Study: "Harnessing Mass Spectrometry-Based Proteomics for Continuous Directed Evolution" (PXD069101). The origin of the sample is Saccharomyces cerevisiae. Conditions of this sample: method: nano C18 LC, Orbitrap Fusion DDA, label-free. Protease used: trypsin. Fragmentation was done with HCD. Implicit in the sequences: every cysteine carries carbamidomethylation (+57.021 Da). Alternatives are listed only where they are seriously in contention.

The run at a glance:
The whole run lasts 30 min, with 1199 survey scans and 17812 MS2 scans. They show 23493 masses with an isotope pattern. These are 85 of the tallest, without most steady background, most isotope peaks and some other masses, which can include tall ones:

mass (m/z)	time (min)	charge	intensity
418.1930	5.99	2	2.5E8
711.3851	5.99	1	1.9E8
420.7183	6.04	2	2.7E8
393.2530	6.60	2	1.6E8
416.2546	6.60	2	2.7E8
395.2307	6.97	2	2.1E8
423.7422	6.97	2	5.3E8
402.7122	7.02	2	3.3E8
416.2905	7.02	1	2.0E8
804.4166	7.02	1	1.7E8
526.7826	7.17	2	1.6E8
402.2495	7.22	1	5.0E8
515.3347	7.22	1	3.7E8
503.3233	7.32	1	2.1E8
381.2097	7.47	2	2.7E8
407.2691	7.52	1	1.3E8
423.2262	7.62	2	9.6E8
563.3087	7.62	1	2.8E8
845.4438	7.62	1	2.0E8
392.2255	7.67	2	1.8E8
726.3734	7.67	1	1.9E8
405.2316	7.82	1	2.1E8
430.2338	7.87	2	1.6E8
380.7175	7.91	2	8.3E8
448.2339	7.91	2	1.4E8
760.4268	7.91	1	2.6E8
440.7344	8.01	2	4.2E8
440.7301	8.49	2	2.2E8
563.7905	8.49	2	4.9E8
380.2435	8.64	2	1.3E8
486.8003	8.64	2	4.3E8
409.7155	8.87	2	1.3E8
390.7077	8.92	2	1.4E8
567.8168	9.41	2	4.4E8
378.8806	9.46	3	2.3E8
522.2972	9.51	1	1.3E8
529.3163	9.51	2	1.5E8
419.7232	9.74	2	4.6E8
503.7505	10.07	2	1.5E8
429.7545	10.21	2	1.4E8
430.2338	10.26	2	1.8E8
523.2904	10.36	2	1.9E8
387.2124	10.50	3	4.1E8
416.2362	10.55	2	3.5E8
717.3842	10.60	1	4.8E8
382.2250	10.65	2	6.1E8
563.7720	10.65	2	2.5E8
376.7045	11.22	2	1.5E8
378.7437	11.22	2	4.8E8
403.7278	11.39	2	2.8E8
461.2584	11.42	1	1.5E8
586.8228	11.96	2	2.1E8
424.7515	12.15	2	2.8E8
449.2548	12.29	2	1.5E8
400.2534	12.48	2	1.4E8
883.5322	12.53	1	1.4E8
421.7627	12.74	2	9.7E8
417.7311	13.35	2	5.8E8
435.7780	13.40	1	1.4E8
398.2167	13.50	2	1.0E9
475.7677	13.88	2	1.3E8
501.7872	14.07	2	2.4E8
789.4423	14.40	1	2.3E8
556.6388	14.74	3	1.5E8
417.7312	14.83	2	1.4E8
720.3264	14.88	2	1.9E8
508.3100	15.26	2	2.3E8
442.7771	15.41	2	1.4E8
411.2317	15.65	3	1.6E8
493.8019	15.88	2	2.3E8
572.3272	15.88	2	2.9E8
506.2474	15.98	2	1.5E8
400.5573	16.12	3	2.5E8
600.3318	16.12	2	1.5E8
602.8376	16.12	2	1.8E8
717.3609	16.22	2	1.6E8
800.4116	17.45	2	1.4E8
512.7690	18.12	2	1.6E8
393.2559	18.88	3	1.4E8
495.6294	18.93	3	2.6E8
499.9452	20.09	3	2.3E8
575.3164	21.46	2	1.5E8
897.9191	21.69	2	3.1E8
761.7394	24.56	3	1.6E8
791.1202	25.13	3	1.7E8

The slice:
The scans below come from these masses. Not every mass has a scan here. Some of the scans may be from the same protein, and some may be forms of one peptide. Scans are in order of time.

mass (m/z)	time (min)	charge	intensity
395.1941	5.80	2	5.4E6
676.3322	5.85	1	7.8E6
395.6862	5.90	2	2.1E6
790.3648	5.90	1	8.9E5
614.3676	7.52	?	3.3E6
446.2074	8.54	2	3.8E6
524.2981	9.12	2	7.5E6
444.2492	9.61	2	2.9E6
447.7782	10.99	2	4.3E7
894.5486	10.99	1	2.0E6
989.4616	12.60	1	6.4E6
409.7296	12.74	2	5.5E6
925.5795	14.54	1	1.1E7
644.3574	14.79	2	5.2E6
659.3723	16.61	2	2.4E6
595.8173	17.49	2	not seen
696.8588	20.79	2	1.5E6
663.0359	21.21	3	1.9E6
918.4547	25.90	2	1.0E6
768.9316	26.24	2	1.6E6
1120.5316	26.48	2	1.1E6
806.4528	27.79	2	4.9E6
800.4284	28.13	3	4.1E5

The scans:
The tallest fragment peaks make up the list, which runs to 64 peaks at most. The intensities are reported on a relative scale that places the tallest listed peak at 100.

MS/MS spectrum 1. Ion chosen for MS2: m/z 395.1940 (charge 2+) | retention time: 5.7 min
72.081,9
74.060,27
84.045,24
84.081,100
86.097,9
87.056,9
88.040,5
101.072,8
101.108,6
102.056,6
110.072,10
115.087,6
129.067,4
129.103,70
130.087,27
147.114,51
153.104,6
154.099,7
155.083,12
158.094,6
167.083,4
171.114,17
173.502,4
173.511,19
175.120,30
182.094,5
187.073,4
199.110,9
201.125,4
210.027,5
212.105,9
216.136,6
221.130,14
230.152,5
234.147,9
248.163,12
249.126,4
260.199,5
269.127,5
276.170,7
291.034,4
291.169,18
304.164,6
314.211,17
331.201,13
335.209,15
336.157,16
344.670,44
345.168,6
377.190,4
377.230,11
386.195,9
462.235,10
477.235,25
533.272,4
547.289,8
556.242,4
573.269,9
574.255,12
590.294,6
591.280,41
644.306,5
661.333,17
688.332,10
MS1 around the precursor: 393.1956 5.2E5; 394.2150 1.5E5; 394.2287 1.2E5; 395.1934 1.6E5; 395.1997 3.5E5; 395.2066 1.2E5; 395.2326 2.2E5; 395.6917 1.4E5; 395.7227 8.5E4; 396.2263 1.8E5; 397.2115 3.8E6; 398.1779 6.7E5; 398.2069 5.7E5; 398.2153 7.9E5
Peptide: TPNGEGSK - secure
Protein: Small ribosomal subunit protein uS10 (RPS20, P38701)
Peak labels:
74.060 a1
84.045 imm(E-H2O)
84.081 imm(K-NH3)
87.056 imm(N)
101.108 imm(K)
102.056 imm(E)
129.103 y1-H2O
130.087 y1-NH3
147.114 y1
171.114 a2
199.110 b2
216.136 y2-H2O
234.147 y2
269.127 int. PNG
291.169 y3
336.157 y7-NH3++
344.670 y7++
477.235 y5
556.242 b6
573.269 y6-H2O
574.255 y6-NH3
591.280 y6
688.332 y7

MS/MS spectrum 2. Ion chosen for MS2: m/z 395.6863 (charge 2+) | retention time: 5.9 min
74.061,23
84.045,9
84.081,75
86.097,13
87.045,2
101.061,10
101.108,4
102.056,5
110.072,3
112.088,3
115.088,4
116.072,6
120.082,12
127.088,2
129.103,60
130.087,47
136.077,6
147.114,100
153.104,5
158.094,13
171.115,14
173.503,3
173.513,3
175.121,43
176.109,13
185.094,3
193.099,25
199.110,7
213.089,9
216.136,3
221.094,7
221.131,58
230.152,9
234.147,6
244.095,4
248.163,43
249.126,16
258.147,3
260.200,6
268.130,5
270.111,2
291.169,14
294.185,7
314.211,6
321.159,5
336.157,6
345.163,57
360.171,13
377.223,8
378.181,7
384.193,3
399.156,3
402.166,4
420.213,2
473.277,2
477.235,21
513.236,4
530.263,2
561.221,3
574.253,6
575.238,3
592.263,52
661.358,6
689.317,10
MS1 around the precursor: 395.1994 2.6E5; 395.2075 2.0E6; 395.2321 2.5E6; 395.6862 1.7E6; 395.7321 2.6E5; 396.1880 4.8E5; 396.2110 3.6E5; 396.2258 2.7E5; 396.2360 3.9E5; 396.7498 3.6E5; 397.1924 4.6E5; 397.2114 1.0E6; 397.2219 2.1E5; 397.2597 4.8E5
Relative to scan 1, this peptide measures about 0.98 Da heavier. Shared peaks include that scan's b2, y1, y2, y3 and y5. Moved by the same mass, divided by the ion's charge: scan 1's y6 to 592.263, y7 to 689.317, y7++ to 345.163.
Peptide: TPN(+0.98)GEGSK - secure
Protein: Small ribosomal subunit protein uS10 (RPS20, P38701)
Peak labels:
74.061 a1
84.045 imm(E-H2O)
84.081 imm(K-NH3)
101.108 imm(K)
102.056 imm(E)
129.103 y1-H2O
130.087 y1-NH3
147.114 y1
171.115 a2
185.094 int. PN(+0.98)-CO
199.110 b2
213.089 int. PN(+0.98)
216.136 y2-H2O
234.147 y2
244.095 int. GEG
270.111 int. PN(+0.98)G
291.169 y3
336.157 y7-H2O++
345.163 y7++
399.156 int. PN(+0.98)GE
420.213 y4
477.235 y5
574.253 y6-H2O
575.238 y6-NH3
592.263 y6
689.317 y7

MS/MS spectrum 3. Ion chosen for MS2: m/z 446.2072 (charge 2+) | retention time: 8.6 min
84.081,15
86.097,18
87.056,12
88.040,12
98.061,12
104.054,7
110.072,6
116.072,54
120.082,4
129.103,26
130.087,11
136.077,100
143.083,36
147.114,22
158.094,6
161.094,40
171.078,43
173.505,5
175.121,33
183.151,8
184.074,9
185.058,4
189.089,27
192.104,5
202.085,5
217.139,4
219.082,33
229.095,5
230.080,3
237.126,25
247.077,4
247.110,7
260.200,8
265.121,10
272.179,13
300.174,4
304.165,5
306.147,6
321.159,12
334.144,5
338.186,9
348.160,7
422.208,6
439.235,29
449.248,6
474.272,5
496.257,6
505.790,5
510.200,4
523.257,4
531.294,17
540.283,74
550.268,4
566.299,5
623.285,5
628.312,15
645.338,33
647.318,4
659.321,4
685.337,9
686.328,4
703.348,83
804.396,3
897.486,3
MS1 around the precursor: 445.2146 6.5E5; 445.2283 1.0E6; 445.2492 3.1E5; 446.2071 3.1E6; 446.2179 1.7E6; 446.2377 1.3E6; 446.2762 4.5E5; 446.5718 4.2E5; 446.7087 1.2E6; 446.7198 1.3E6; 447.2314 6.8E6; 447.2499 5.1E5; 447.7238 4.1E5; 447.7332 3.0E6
Peptide: DMNGGIER - secure
Protein: Multifunctional protein URA2 (URA2, P07259)
Peak labels:
86.097 imm(L/I)
87.056 imm(N)
88.040 a1
104.054 imm(M)
158.094 y1-NH3
175.121 y1
219.082 a2
247.077 b2
304.165 y2
474.272 y4
531.294 y5
628.312 y6-NH3
645.338 y6
Another precursor seems to contribute: STYTTYR [z=2] - b2 189.089, y2 338.186, y3 439.235, y4 540.283, y5 703.348, y6 804.396

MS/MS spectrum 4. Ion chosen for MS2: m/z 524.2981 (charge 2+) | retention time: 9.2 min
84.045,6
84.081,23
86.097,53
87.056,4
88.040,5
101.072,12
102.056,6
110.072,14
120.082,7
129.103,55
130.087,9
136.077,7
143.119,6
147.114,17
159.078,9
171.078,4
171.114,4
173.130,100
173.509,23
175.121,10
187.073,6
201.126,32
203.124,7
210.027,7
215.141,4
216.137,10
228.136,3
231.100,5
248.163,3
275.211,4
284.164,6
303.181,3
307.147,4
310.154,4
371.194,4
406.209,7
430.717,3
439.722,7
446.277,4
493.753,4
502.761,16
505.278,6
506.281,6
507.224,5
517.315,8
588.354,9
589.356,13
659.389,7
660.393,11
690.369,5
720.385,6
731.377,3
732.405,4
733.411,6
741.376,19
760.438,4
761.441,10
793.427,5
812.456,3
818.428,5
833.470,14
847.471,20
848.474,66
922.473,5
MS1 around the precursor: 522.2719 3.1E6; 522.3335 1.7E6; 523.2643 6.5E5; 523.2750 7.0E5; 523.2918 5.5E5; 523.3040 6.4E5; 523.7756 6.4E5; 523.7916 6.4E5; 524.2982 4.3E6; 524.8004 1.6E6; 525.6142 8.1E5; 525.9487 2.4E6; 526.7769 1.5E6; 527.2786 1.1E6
Peptide: TVSTAAAATVR - secure
Protein: Large ribosomal subunit protein eL43A (RPL43A, P0CX25)
Peak labels:
173.130 a2
175.121 y1
201.126 b2
371.194 b4-H2O
446.277 y4
517.315 y5
588.354 y6
659.389 y7
760.438 y8
847.471 y9

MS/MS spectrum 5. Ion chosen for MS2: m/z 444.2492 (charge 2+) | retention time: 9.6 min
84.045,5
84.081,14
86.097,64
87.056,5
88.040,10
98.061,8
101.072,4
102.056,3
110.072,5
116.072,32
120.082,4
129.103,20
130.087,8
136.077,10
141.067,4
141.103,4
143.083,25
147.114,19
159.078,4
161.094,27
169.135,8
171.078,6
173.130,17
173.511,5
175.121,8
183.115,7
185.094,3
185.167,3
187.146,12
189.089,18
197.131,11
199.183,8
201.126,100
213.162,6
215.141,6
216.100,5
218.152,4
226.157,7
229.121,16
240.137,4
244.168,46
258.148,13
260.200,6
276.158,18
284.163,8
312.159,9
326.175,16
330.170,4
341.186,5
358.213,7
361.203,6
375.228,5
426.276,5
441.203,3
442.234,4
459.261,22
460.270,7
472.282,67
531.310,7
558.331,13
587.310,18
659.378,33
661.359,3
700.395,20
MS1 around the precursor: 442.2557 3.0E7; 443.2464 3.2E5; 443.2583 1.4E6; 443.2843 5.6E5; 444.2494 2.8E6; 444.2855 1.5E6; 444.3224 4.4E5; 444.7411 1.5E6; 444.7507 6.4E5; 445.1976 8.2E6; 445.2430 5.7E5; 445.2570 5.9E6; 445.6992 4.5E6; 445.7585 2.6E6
Peptide: DLTVTNPK - secure
Protein: Enolase 1 (ENO1, P00924)
Peak labels:
84.081 imm(K-NH3)
86.097 imm(L/I)
87.056 imm(N)
88.040 a1
129.103 y1-H2O
130.087 y1-NH3
147.114 y1
187.146 int. LT-CO
197.131 int. LT-H2O
201.126 a2
215.141 int. LT
216.100 int. TN
226.157 y2-H2O
229.121 b2
244.168 y2
312.159 b3-H2O
330.170 b3
341.186 y3-NH3
358.213 y3
442.234 y4-NH3
459.261 y4
558.331 y5
659.378 y6

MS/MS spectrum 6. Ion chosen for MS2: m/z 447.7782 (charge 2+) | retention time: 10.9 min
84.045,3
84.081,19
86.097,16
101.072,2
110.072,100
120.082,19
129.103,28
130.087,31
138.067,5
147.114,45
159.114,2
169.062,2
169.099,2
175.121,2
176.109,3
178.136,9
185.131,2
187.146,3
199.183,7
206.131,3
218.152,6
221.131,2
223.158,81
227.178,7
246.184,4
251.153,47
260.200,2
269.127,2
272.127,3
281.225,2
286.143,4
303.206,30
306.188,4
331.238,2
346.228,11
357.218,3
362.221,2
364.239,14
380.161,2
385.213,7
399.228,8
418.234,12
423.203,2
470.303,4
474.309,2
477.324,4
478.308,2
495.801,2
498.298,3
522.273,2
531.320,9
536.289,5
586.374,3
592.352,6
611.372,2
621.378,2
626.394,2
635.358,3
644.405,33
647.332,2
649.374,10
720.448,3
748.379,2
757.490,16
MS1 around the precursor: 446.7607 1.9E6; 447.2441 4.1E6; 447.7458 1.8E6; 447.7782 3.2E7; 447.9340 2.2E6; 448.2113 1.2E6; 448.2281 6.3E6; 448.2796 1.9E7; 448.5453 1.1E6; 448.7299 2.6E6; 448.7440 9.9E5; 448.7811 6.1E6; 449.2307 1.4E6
Peptide: HIIIDGVK - secure
Protein: Glyceraldehyde-3-phosphate dehydrogenase 1 (TDH1, P00360)
Peak labels:
84.081 imm(K-NH3)
86.097 imm(L/I)
110.072 imm(H)
129.103 y1-H2O
130.087 y1-NH3
147.114 y1
199.183 int. II-CO
223.158 a2
227.178 int. II
246.184 y2
251.153 b2
272.127 int. DGV
286.143 int. IDG
303.206 y3
346.228 b3-H2O
364.239 b3
385.213 int. IDGV
399.228 int. IIDG
418.234 y4
477.324 b4
531.320 y5
592.352 b5
621.378 a6
626.394 y6-H2O
644.405 y6
649.374 b6
757.490 y7

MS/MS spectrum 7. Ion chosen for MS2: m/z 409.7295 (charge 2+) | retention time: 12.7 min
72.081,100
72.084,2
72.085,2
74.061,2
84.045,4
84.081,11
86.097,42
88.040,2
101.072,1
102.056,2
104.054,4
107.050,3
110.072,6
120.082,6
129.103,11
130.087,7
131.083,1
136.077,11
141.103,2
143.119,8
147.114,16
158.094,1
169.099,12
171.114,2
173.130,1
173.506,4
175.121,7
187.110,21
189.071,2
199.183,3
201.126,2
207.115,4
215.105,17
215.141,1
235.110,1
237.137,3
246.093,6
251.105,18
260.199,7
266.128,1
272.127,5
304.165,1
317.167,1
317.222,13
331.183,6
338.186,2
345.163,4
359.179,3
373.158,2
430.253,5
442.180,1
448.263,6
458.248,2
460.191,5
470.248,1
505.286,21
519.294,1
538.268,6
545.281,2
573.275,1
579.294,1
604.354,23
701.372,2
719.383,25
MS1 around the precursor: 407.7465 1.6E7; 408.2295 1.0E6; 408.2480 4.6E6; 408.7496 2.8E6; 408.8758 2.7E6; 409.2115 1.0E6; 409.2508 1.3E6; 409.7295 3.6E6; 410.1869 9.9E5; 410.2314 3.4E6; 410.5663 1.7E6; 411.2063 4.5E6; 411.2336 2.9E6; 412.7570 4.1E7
Peptide: VDVGMGIK - secure
Protein: Multifunctional protein URA2 (URA2, P07259)
Peak labels:
72.081 imm(V)
84.081 imm(K-NH3)
86.097 imm(L/I)
88.040 imm(D)
104.054 imm(M)
129.103 y1-H2O
130.087 y1-NH3
143.119 int. GI-CO
147.114 y1
171.114 int. GI
187.110 a2
189.071 int. GM
215.105 b2
246.093 int. GMG
260.199 y2
272.127 int. DVG
317.222 y3
345.163 int. VGMG
359.179 int. GMGI
430.253 y4-H2O
448.263 y4
505.286 y5
604.354 y6
701.372 y7-H2O
719.383 y7

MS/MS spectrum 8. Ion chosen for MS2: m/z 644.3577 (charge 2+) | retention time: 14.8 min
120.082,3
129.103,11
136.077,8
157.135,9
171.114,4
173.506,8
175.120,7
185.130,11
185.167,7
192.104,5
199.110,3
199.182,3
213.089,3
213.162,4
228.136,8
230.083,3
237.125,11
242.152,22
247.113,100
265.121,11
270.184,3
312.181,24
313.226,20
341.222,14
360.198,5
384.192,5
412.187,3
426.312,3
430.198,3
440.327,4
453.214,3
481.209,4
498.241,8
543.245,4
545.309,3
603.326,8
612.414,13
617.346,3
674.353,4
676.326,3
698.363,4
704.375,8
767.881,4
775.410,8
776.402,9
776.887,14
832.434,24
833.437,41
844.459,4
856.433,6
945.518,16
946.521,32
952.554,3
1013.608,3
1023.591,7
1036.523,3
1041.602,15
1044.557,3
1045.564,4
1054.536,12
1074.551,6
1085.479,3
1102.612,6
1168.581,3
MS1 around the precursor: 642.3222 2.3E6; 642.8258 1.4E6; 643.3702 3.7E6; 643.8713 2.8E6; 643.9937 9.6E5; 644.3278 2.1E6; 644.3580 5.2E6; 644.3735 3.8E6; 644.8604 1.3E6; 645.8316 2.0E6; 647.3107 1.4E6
Peptide: KVVITAPSSSAPM - uncertain
Protein: Glyceraldehyde-3-phosphate dehydrogenase 1 (TDH1, P00360), if the peptide is right
Peak labels:
247.113 y2
440.327 b4
612.414 b6
952.554 b10-H2O
1023.591 b11-H2O
1041.602 b11

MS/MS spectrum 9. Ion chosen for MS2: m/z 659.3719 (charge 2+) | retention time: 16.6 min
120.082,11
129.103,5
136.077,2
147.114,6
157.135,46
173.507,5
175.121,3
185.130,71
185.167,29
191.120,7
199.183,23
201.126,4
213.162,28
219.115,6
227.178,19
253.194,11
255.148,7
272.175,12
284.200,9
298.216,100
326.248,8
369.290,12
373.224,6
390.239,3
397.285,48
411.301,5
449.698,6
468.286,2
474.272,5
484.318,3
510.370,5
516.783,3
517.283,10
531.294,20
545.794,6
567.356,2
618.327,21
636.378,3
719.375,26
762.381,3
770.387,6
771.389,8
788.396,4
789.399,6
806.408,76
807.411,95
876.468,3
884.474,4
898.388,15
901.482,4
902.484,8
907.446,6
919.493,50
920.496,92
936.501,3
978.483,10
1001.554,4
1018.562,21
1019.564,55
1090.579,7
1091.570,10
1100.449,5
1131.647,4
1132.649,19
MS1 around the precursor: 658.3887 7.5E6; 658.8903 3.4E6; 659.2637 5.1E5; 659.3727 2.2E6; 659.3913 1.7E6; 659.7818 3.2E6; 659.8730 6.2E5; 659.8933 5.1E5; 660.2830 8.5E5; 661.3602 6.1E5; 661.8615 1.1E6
Peptide: ILIANTTLDTDK - probable
Protein: T-complex protein 1 subunit beta (CCT2, P39076)
Peak labels:
129.103 y1-H2O
147.114 y1
199.183 a2
227.178 b2
411.301 b4
907.446 y8
978.483 y9
1091.570 y10

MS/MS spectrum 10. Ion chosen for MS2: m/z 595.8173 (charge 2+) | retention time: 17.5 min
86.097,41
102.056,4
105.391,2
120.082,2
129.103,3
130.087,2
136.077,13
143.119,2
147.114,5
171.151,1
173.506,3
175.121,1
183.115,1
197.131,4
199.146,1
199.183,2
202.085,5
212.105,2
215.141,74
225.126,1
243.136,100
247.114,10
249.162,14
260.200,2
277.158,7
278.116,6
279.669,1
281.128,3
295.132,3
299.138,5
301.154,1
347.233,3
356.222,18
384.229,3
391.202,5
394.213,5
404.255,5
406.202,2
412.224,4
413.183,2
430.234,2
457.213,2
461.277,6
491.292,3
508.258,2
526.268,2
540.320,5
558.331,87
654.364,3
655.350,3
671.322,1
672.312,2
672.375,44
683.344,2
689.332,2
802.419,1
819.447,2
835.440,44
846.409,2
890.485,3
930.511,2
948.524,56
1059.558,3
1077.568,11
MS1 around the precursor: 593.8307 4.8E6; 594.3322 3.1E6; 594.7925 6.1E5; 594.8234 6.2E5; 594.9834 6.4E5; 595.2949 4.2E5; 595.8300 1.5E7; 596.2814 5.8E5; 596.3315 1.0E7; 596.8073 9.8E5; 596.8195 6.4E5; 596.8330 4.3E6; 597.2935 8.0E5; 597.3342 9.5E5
Peptide: SNVASWIQGTK - probable
Protein: a variant or close relative of Riboflavin synthase (RIB5, P38145)
Peak labels:
86.097 imm(L/I)
129.103 y1-H2O
130.087 y1-NH3
147.114 y1
202.085 b2
301.154 b3
802.419 y7-NH3
819.447 y7
890.485 y8

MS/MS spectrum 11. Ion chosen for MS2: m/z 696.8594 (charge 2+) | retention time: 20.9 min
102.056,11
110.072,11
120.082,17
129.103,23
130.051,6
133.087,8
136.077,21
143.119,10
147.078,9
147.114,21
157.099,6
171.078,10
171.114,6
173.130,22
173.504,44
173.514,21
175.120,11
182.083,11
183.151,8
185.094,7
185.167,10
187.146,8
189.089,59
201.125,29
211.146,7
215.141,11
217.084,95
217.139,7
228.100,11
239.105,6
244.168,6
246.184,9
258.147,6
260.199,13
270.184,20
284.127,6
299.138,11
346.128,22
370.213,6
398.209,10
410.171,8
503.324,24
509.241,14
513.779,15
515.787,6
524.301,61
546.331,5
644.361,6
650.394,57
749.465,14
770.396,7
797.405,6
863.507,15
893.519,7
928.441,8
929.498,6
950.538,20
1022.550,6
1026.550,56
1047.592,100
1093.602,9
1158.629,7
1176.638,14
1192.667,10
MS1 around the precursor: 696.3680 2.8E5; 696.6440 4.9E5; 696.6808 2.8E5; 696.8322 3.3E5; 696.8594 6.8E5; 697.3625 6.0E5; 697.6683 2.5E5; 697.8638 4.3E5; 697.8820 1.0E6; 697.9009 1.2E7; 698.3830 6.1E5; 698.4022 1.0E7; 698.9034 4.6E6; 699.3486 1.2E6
Peptide: SEEPSNVFGSVLK - secure
Protein: Nucleolar protein 56 (NOP56, Q12460)
Peak labels:
102.056 imm(E)
120.082 imm(F)
129.103 y1-H2O
147.114 y1
157.099 int. PS-CO
185.094 int. PS
189.089 a2
217.084 b2
260.199 y2
299.138 int. PSN
346.128 b3
398.209 int. PSNV
503.324 y5
515.787 y10-NH3++
524.301 y10++
650.394 y6
749.465 y7
863.507 y8
950.538 y9
1047.592 y10
1158.629 y11-H2O
1176.638 y11

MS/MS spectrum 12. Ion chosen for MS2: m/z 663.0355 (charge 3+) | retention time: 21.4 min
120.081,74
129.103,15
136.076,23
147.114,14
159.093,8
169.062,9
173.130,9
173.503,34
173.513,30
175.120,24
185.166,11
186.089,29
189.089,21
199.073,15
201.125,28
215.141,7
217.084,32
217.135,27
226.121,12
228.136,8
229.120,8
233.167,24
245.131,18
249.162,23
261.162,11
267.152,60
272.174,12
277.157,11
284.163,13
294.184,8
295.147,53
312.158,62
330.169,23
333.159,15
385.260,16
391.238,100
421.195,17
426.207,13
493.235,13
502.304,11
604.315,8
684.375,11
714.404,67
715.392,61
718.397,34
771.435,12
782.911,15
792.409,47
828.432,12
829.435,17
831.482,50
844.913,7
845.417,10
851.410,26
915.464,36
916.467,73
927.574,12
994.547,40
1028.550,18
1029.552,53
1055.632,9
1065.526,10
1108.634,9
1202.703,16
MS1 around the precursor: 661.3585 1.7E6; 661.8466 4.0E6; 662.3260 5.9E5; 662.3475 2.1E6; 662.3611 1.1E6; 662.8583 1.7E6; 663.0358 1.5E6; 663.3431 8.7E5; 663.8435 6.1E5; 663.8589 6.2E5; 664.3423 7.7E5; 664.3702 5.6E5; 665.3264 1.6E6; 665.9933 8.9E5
Peptide: GQFLNPQFQTDVVKPLR - secure
Protein: Translation initiation factor RLI1 (RLI1, Q03195)
Peak labels:
120.081 imm(F)
169.062 b2-NH3
175.120 y1
186.089 b2
333.159 b3
385.260 y3
771.435 y13++
927.574 y8
1055.632 y9
1202.703 y10

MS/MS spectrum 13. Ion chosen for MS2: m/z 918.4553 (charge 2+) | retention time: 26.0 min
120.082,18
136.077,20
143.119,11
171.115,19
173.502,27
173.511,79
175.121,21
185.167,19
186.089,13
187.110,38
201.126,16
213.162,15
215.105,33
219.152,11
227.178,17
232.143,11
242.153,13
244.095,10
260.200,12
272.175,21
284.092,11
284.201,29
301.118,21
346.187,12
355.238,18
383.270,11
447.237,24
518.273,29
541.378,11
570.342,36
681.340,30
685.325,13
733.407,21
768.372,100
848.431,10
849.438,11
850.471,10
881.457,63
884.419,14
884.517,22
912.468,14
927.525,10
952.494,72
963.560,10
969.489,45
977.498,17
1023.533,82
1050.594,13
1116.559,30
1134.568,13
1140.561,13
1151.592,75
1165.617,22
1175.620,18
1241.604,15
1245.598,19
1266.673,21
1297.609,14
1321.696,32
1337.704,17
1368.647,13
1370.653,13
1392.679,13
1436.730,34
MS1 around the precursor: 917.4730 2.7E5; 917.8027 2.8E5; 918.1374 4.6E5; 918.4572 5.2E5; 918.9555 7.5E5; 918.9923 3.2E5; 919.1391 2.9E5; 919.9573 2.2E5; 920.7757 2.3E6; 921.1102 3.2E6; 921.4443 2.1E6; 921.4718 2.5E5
Peptide: DVGQDGLQAAISYATGNR - secure
Protein: Metacaspase-1 (MCA1, Q08601)
Peak labels:
136.077 imm(Y)
175.121 y1
186.089 int. GQ
187.110 a2
201.126 int. IS
215.105 b2
242.153 int. LQ
244.095 int. QD
301.118 int. GQD
346.187 y3
447.237 y4
518.273 y5
681.340 y6
685.325 b7
768.372 y7
881.457 y8
884.419 b9
952.494 y9
1023.533 y10
1134.568 y11-NH3
1151.592 y11
1321.696 y13
1436.730 y14
Another precursor seems to contribute: VALSEATDSLTNFELVK [z=2] - b2 171.115, b3 284.201, y7 850.471, y8 963.560, y9 1050.594, y10 1165.617, y11 1266.673, y12 1337.704

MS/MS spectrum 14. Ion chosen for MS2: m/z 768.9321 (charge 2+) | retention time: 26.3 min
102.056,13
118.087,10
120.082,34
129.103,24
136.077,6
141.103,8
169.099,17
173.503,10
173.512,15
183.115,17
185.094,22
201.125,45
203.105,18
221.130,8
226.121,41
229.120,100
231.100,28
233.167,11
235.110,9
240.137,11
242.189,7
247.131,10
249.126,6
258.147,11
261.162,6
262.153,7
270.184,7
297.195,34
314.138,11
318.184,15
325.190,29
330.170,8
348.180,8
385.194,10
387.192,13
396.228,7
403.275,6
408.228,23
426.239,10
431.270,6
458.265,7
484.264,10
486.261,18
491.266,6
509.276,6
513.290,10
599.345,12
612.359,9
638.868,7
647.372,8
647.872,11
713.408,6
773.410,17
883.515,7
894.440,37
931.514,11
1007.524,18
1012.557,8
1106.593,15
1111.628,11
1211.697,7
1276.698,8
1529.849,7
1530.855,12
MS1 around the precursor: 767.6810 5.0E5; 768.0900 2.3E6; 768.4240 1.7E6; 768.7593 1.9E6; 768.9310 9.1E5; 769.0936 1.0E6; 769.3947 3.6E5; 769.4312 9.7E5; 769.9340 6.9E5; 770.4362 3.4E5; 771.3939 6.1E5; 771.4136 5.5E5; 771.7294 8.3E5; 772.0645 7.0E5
Peptide: FIGLVLPSYAVDSR - probable
Protein: rRNA biogenesis protein RRP5 (RRP5, Q05022)
Peak labels:
120.082 imm(F)
136.077 imm(Y)
233.167 a2
261.162 b2
262.153 y2
318.184 b3
403.275 a4
431.270 b4
894.440 y8
1007.524 y9
1106.593 y10
1276.698 y12

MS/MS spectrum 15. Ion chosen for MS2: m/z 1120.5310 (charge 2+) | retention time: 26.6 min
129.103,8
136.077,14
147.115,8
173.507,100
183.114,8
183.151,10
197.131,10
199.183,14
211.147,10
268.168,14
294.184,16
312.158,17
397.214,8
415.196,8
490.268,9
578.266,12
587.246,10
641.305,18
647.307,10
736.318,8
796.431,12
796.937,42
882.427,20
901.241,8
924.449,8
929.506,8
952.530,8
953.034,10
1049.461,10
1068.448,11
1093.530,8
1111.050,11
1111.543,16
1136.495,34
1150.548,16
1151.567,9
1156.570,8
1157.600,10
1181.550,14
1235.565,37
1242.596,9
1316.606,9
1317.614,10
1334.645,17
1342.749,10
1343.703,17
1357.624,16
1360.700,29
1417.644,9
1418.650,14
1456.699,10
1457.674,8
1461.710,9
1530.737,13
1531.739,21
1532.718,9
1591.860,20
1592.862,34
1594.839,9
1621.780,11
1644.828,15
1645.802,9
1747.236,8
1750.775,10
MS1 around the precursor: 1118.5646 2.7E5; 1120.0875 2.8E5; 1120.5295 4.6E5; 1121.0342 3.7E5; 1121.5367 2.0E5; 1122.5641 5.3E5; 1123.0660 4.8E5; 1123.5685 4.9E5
Peptide: GVLGYTEDAVVSSDFLGDTHAS - probable
Protein: Glyceraldehyde-3-phosphate dehydrogenase 1 (TDH1, P00360)
Peak labels:
129.103 a2
136.077 imm(Y)
415.196 y4
490.268 b5
587.246 y6
1049.461 y10
1136.495 y11
1235.565 y12
1316.606 y13-H2O
1317.614 y13-H2O 13C
1334.645 y13
1750.775 y17

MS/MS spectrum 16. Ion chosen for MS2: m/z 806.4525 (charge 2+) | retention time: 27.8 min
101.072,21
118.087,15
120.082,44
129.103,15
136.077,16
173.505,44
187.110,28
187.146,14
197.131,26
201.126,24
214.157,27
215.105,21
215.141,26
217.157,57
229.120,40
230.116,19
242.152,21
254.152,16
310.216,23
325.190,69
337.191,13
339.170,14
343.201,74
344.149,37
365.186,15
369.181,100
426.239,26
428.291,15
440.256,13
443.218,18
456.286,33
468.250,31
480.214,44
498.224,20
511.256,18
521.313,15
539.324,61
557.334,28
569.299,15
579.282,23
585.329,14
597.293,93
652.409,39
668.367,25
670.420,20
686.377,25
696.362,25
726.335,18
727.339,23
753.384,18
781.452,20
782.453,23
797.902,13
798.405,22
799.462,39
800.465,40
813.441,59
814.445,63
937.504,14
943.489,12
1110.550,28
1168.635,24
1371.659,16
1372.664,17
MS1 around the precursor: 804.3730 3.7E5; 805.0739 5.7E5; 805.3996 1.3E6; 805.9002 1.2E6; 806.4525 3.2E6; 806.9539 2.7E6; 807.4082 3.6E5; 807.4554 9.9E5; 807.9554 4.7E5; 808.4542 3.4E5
Peptide: ITQITIEPGVDVEVV - secure
Protein: Small ribosomal subunit protein uS10 (RPS20, P38701)
Peak labels:
101.072 imm(Q)
118.087 y1
187.146 a2
197.131 b2-H2O
215.141 b2
217.157 y2
254.152 int. PGV
325.190 b3-H2O
343.201 b3
344.149 int. DVE
369.181 int. PGVD
428.291 a4
443.218 int. VDVE
456.286 b4
468.250 int. PGVDV
539.324 b5-H2O
557.334 b5
597.293 int. PGVDVE
652.409 b6-H2O
670.420 b6
781.452 b7-H2O
799.462 b7
800.465 b7 13C
813.441 y8

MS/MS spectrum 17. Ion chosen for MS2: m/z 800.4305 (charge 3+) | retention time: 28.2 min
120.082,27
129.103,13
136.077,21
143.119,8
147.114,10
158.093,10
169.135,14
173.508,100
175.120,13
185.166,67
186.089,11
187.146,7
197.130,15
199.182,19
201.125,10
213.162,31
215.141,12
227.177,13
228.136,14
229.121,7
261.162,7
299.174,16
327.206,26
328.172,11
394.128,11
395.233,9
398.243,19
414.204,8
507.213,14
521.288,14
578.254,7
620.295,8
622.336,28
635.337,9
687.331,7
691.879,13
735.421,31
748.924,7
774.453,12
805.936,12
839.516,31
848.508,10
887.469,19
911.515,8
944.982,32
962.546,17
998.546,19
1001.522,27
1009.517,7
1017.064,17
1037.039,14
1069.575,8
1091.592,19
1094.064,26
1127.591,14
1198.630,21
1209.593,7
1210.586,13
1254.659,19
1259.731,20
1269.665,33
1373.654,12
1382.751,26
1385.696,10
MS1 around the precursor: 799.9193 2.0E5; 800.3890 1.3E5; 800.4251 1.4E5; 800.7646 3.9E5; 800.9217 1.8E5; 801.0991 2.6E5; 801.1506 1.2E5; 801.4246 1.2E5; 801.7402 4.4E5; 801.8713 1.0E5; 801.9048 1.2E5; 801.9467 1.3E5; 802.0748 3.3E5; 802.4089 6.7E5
Peptide: VINALDYDIIAAESHTISQAVR - secure
Protein: 5-formyltetrahydrofolate cyclo-ligase (FAU1, P40099)
Peak labels:
136.077 imm(Y)
158.093 y1-NH3
175.120 y1
185.166 a2
186.089 int. NA
187.146 int. TI-CO
197.130 int. TI-H2O
199.182 int. II-CO
201.125 int. IS
213.162 b2
215.141 int. TI
227.177 int. II
228.136 int. IN
229.121 int. LD
299.174 int. INA
327.206 b3
394.128 int. DYD
398.243 b4
414.204 int. NALD
507.213 int. LDYD
635.337 y12++
691.879 y13++
774.453 y7
805.936 y15++
887.469 y16++
911.515 y8
944.982 y17++
998.546 y9
1001.522 y18++
1037.039 y19++
1094.064 y20++
1127.591 y10
1198.630 y11
1269.665 y12
1382.751 y13

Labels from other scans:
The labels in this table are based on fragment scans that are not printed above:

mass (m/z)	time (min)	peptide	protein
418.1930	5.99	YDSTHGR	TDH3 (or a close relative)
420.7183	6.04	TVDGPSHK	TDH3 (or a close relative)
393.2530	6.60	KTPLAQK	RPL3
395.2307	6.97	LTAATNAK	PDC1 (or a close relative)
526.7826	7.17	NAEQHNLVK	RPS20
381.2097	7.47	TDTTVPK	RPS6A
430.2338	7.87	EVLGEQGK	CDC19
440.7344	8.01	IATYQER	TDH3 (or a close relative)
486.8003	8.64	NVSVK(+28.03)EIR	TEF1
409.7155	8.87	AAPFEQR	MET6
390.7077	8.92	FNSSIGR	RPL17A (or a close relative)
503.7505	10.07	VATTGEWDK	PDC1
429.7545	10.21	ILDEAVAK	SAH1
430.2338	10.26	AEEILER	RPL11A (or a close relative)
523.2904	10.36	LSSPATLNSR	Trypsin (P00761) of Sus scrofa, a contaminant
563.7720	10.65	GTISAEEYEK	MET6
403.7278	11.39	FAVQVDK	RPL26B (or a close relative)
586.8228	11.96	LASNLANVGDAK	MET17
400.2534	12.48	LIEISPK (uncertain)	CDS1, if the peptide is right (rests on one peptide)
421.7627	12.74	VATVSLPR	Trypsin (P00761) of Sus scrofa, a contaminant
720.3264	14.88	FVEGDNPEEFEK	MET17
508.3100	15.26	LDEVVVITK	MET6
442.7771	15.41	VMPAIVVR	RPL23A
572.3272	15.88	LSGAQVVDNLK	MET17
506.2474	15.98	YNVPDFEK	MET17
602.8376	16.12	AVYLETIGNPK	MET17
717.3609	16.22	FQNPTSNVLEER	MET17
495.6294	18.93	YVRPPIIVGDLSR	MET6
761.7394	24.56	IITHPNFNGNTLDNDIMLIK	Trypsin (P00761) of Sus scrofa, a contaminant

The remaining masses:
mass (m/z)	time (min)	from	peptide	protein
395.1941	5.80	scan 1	TPNGEGSK	RPS20
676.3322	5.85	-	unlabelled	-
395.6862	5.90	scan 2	TPN(+0.98)GEGSK	RPS20
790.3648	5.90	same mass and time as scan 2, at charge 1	TPN(+0.98)GEGSK	RPS20
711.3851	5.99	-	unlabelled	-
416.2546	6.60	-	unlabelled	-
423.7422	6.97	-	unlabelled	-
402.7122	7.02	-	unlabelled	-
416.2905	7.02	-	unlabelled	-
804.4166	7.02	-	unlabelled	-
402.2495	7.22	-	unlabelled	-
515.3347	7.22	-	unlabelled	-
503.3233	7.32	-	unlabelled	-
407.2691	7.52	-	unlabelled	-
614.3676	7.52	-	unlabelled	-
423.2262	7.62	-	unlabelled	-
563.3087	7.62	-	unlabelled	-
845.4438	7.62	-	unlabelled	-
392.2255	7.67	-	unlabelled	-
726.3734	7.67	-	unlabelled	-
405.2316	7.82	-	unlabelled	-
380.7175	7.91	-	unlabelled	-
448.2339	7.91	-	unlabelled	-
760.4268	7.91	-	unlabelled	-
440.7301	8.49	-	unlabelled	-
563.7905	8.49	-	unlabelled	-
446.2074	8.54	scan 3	DMNGGIER	URA2
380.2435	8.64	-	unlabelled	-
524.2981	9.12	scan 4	TVSTAAAATVR	RPL43A
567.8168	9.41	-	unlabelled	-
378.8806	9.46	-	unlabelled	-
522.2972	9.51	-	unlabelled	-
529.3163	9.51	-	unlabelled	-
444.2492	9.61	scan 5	DLTVTNPK	ENO1
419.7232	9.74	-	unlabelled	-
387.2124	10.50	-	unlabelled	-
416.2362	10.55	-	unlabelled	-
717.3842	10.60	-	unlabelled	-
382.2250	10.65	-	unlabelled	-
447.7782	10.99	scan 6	HIIIDGVK	TDH1
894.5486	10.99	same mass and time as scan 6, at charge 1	HIIIDGVK	TDH1
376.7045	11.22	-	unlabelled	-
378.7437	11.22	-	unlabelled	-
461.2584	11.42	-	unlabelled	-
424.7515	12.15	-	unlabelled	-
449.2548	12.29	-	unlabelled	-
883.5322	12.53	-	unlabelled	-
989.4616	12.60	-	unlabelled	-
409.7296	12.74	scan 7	VDVGMGIK	URA2
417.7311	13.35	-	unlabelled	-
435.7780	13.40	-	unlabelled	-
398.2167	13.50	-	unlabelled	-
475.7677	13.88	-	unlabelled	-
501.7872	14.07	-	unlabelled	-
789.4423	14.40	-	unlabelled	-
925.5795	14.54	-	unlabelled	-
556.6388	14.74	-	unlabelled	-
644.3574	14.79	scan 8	KVVITAPSSSAPM (uncertain)	TDH1, if the peptide is right
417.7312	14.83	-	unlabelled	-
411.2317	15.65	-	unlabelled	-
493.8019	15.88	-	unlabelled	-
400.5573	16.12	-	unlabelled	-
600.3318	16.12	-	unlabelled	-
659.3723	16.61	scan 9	ILIANTTLDTDK	CCT2
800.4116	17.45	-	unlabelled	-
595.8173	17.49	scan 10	SNVASWIQGTK	a variant or close relative of RIB5
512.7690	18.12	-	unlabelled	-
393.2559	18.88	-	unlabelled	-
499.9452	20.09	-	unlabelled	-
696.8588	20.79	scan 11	SEEPSNVFGSVLK	NOP56
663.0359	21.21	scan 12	GQFLNPQFQTDVVKPLR	RLI1
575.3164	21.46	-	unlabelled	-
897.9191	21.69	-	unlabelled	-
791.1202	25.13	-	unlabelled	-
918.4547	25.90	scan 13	DVGQDGLQAAISYATGNR	MCA1
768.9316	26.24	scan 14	FIGLVLPSYAVDSR	RRP5
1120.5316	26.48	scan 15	GVLGYTEDAVVSSDFLGDTHAS	TDH1
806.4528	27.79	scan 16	ITQITIEPGVDVEVV	RPS20
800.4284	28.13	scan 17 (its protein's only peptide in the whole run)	VINALDYDIIAAESHTISQAVR	FAU1 (rests on one peptide)

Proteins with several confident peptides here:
- Scans 1, 2 and 16: 2 peptides of Small ribosomal subunit protein uS10 (RPS20, P38701). These scans cover residues 70-77 and 103-117 of its 121 residues.
- Scans 3 and 7: 2 peptides of Multifunctional protein URA2 (URA2, P07259). These scans cover residues 1734-1741 and 1802-1809 of its 2214 residues.
- Scans 6 and 15: 2 peptides of Glyceraldehyde-3-phosphate dehydrogenase 1 (TDH1, P00360). These scans cover residues 64-71 and 270-291 of its 332 residues. Scan 8 may belong here too.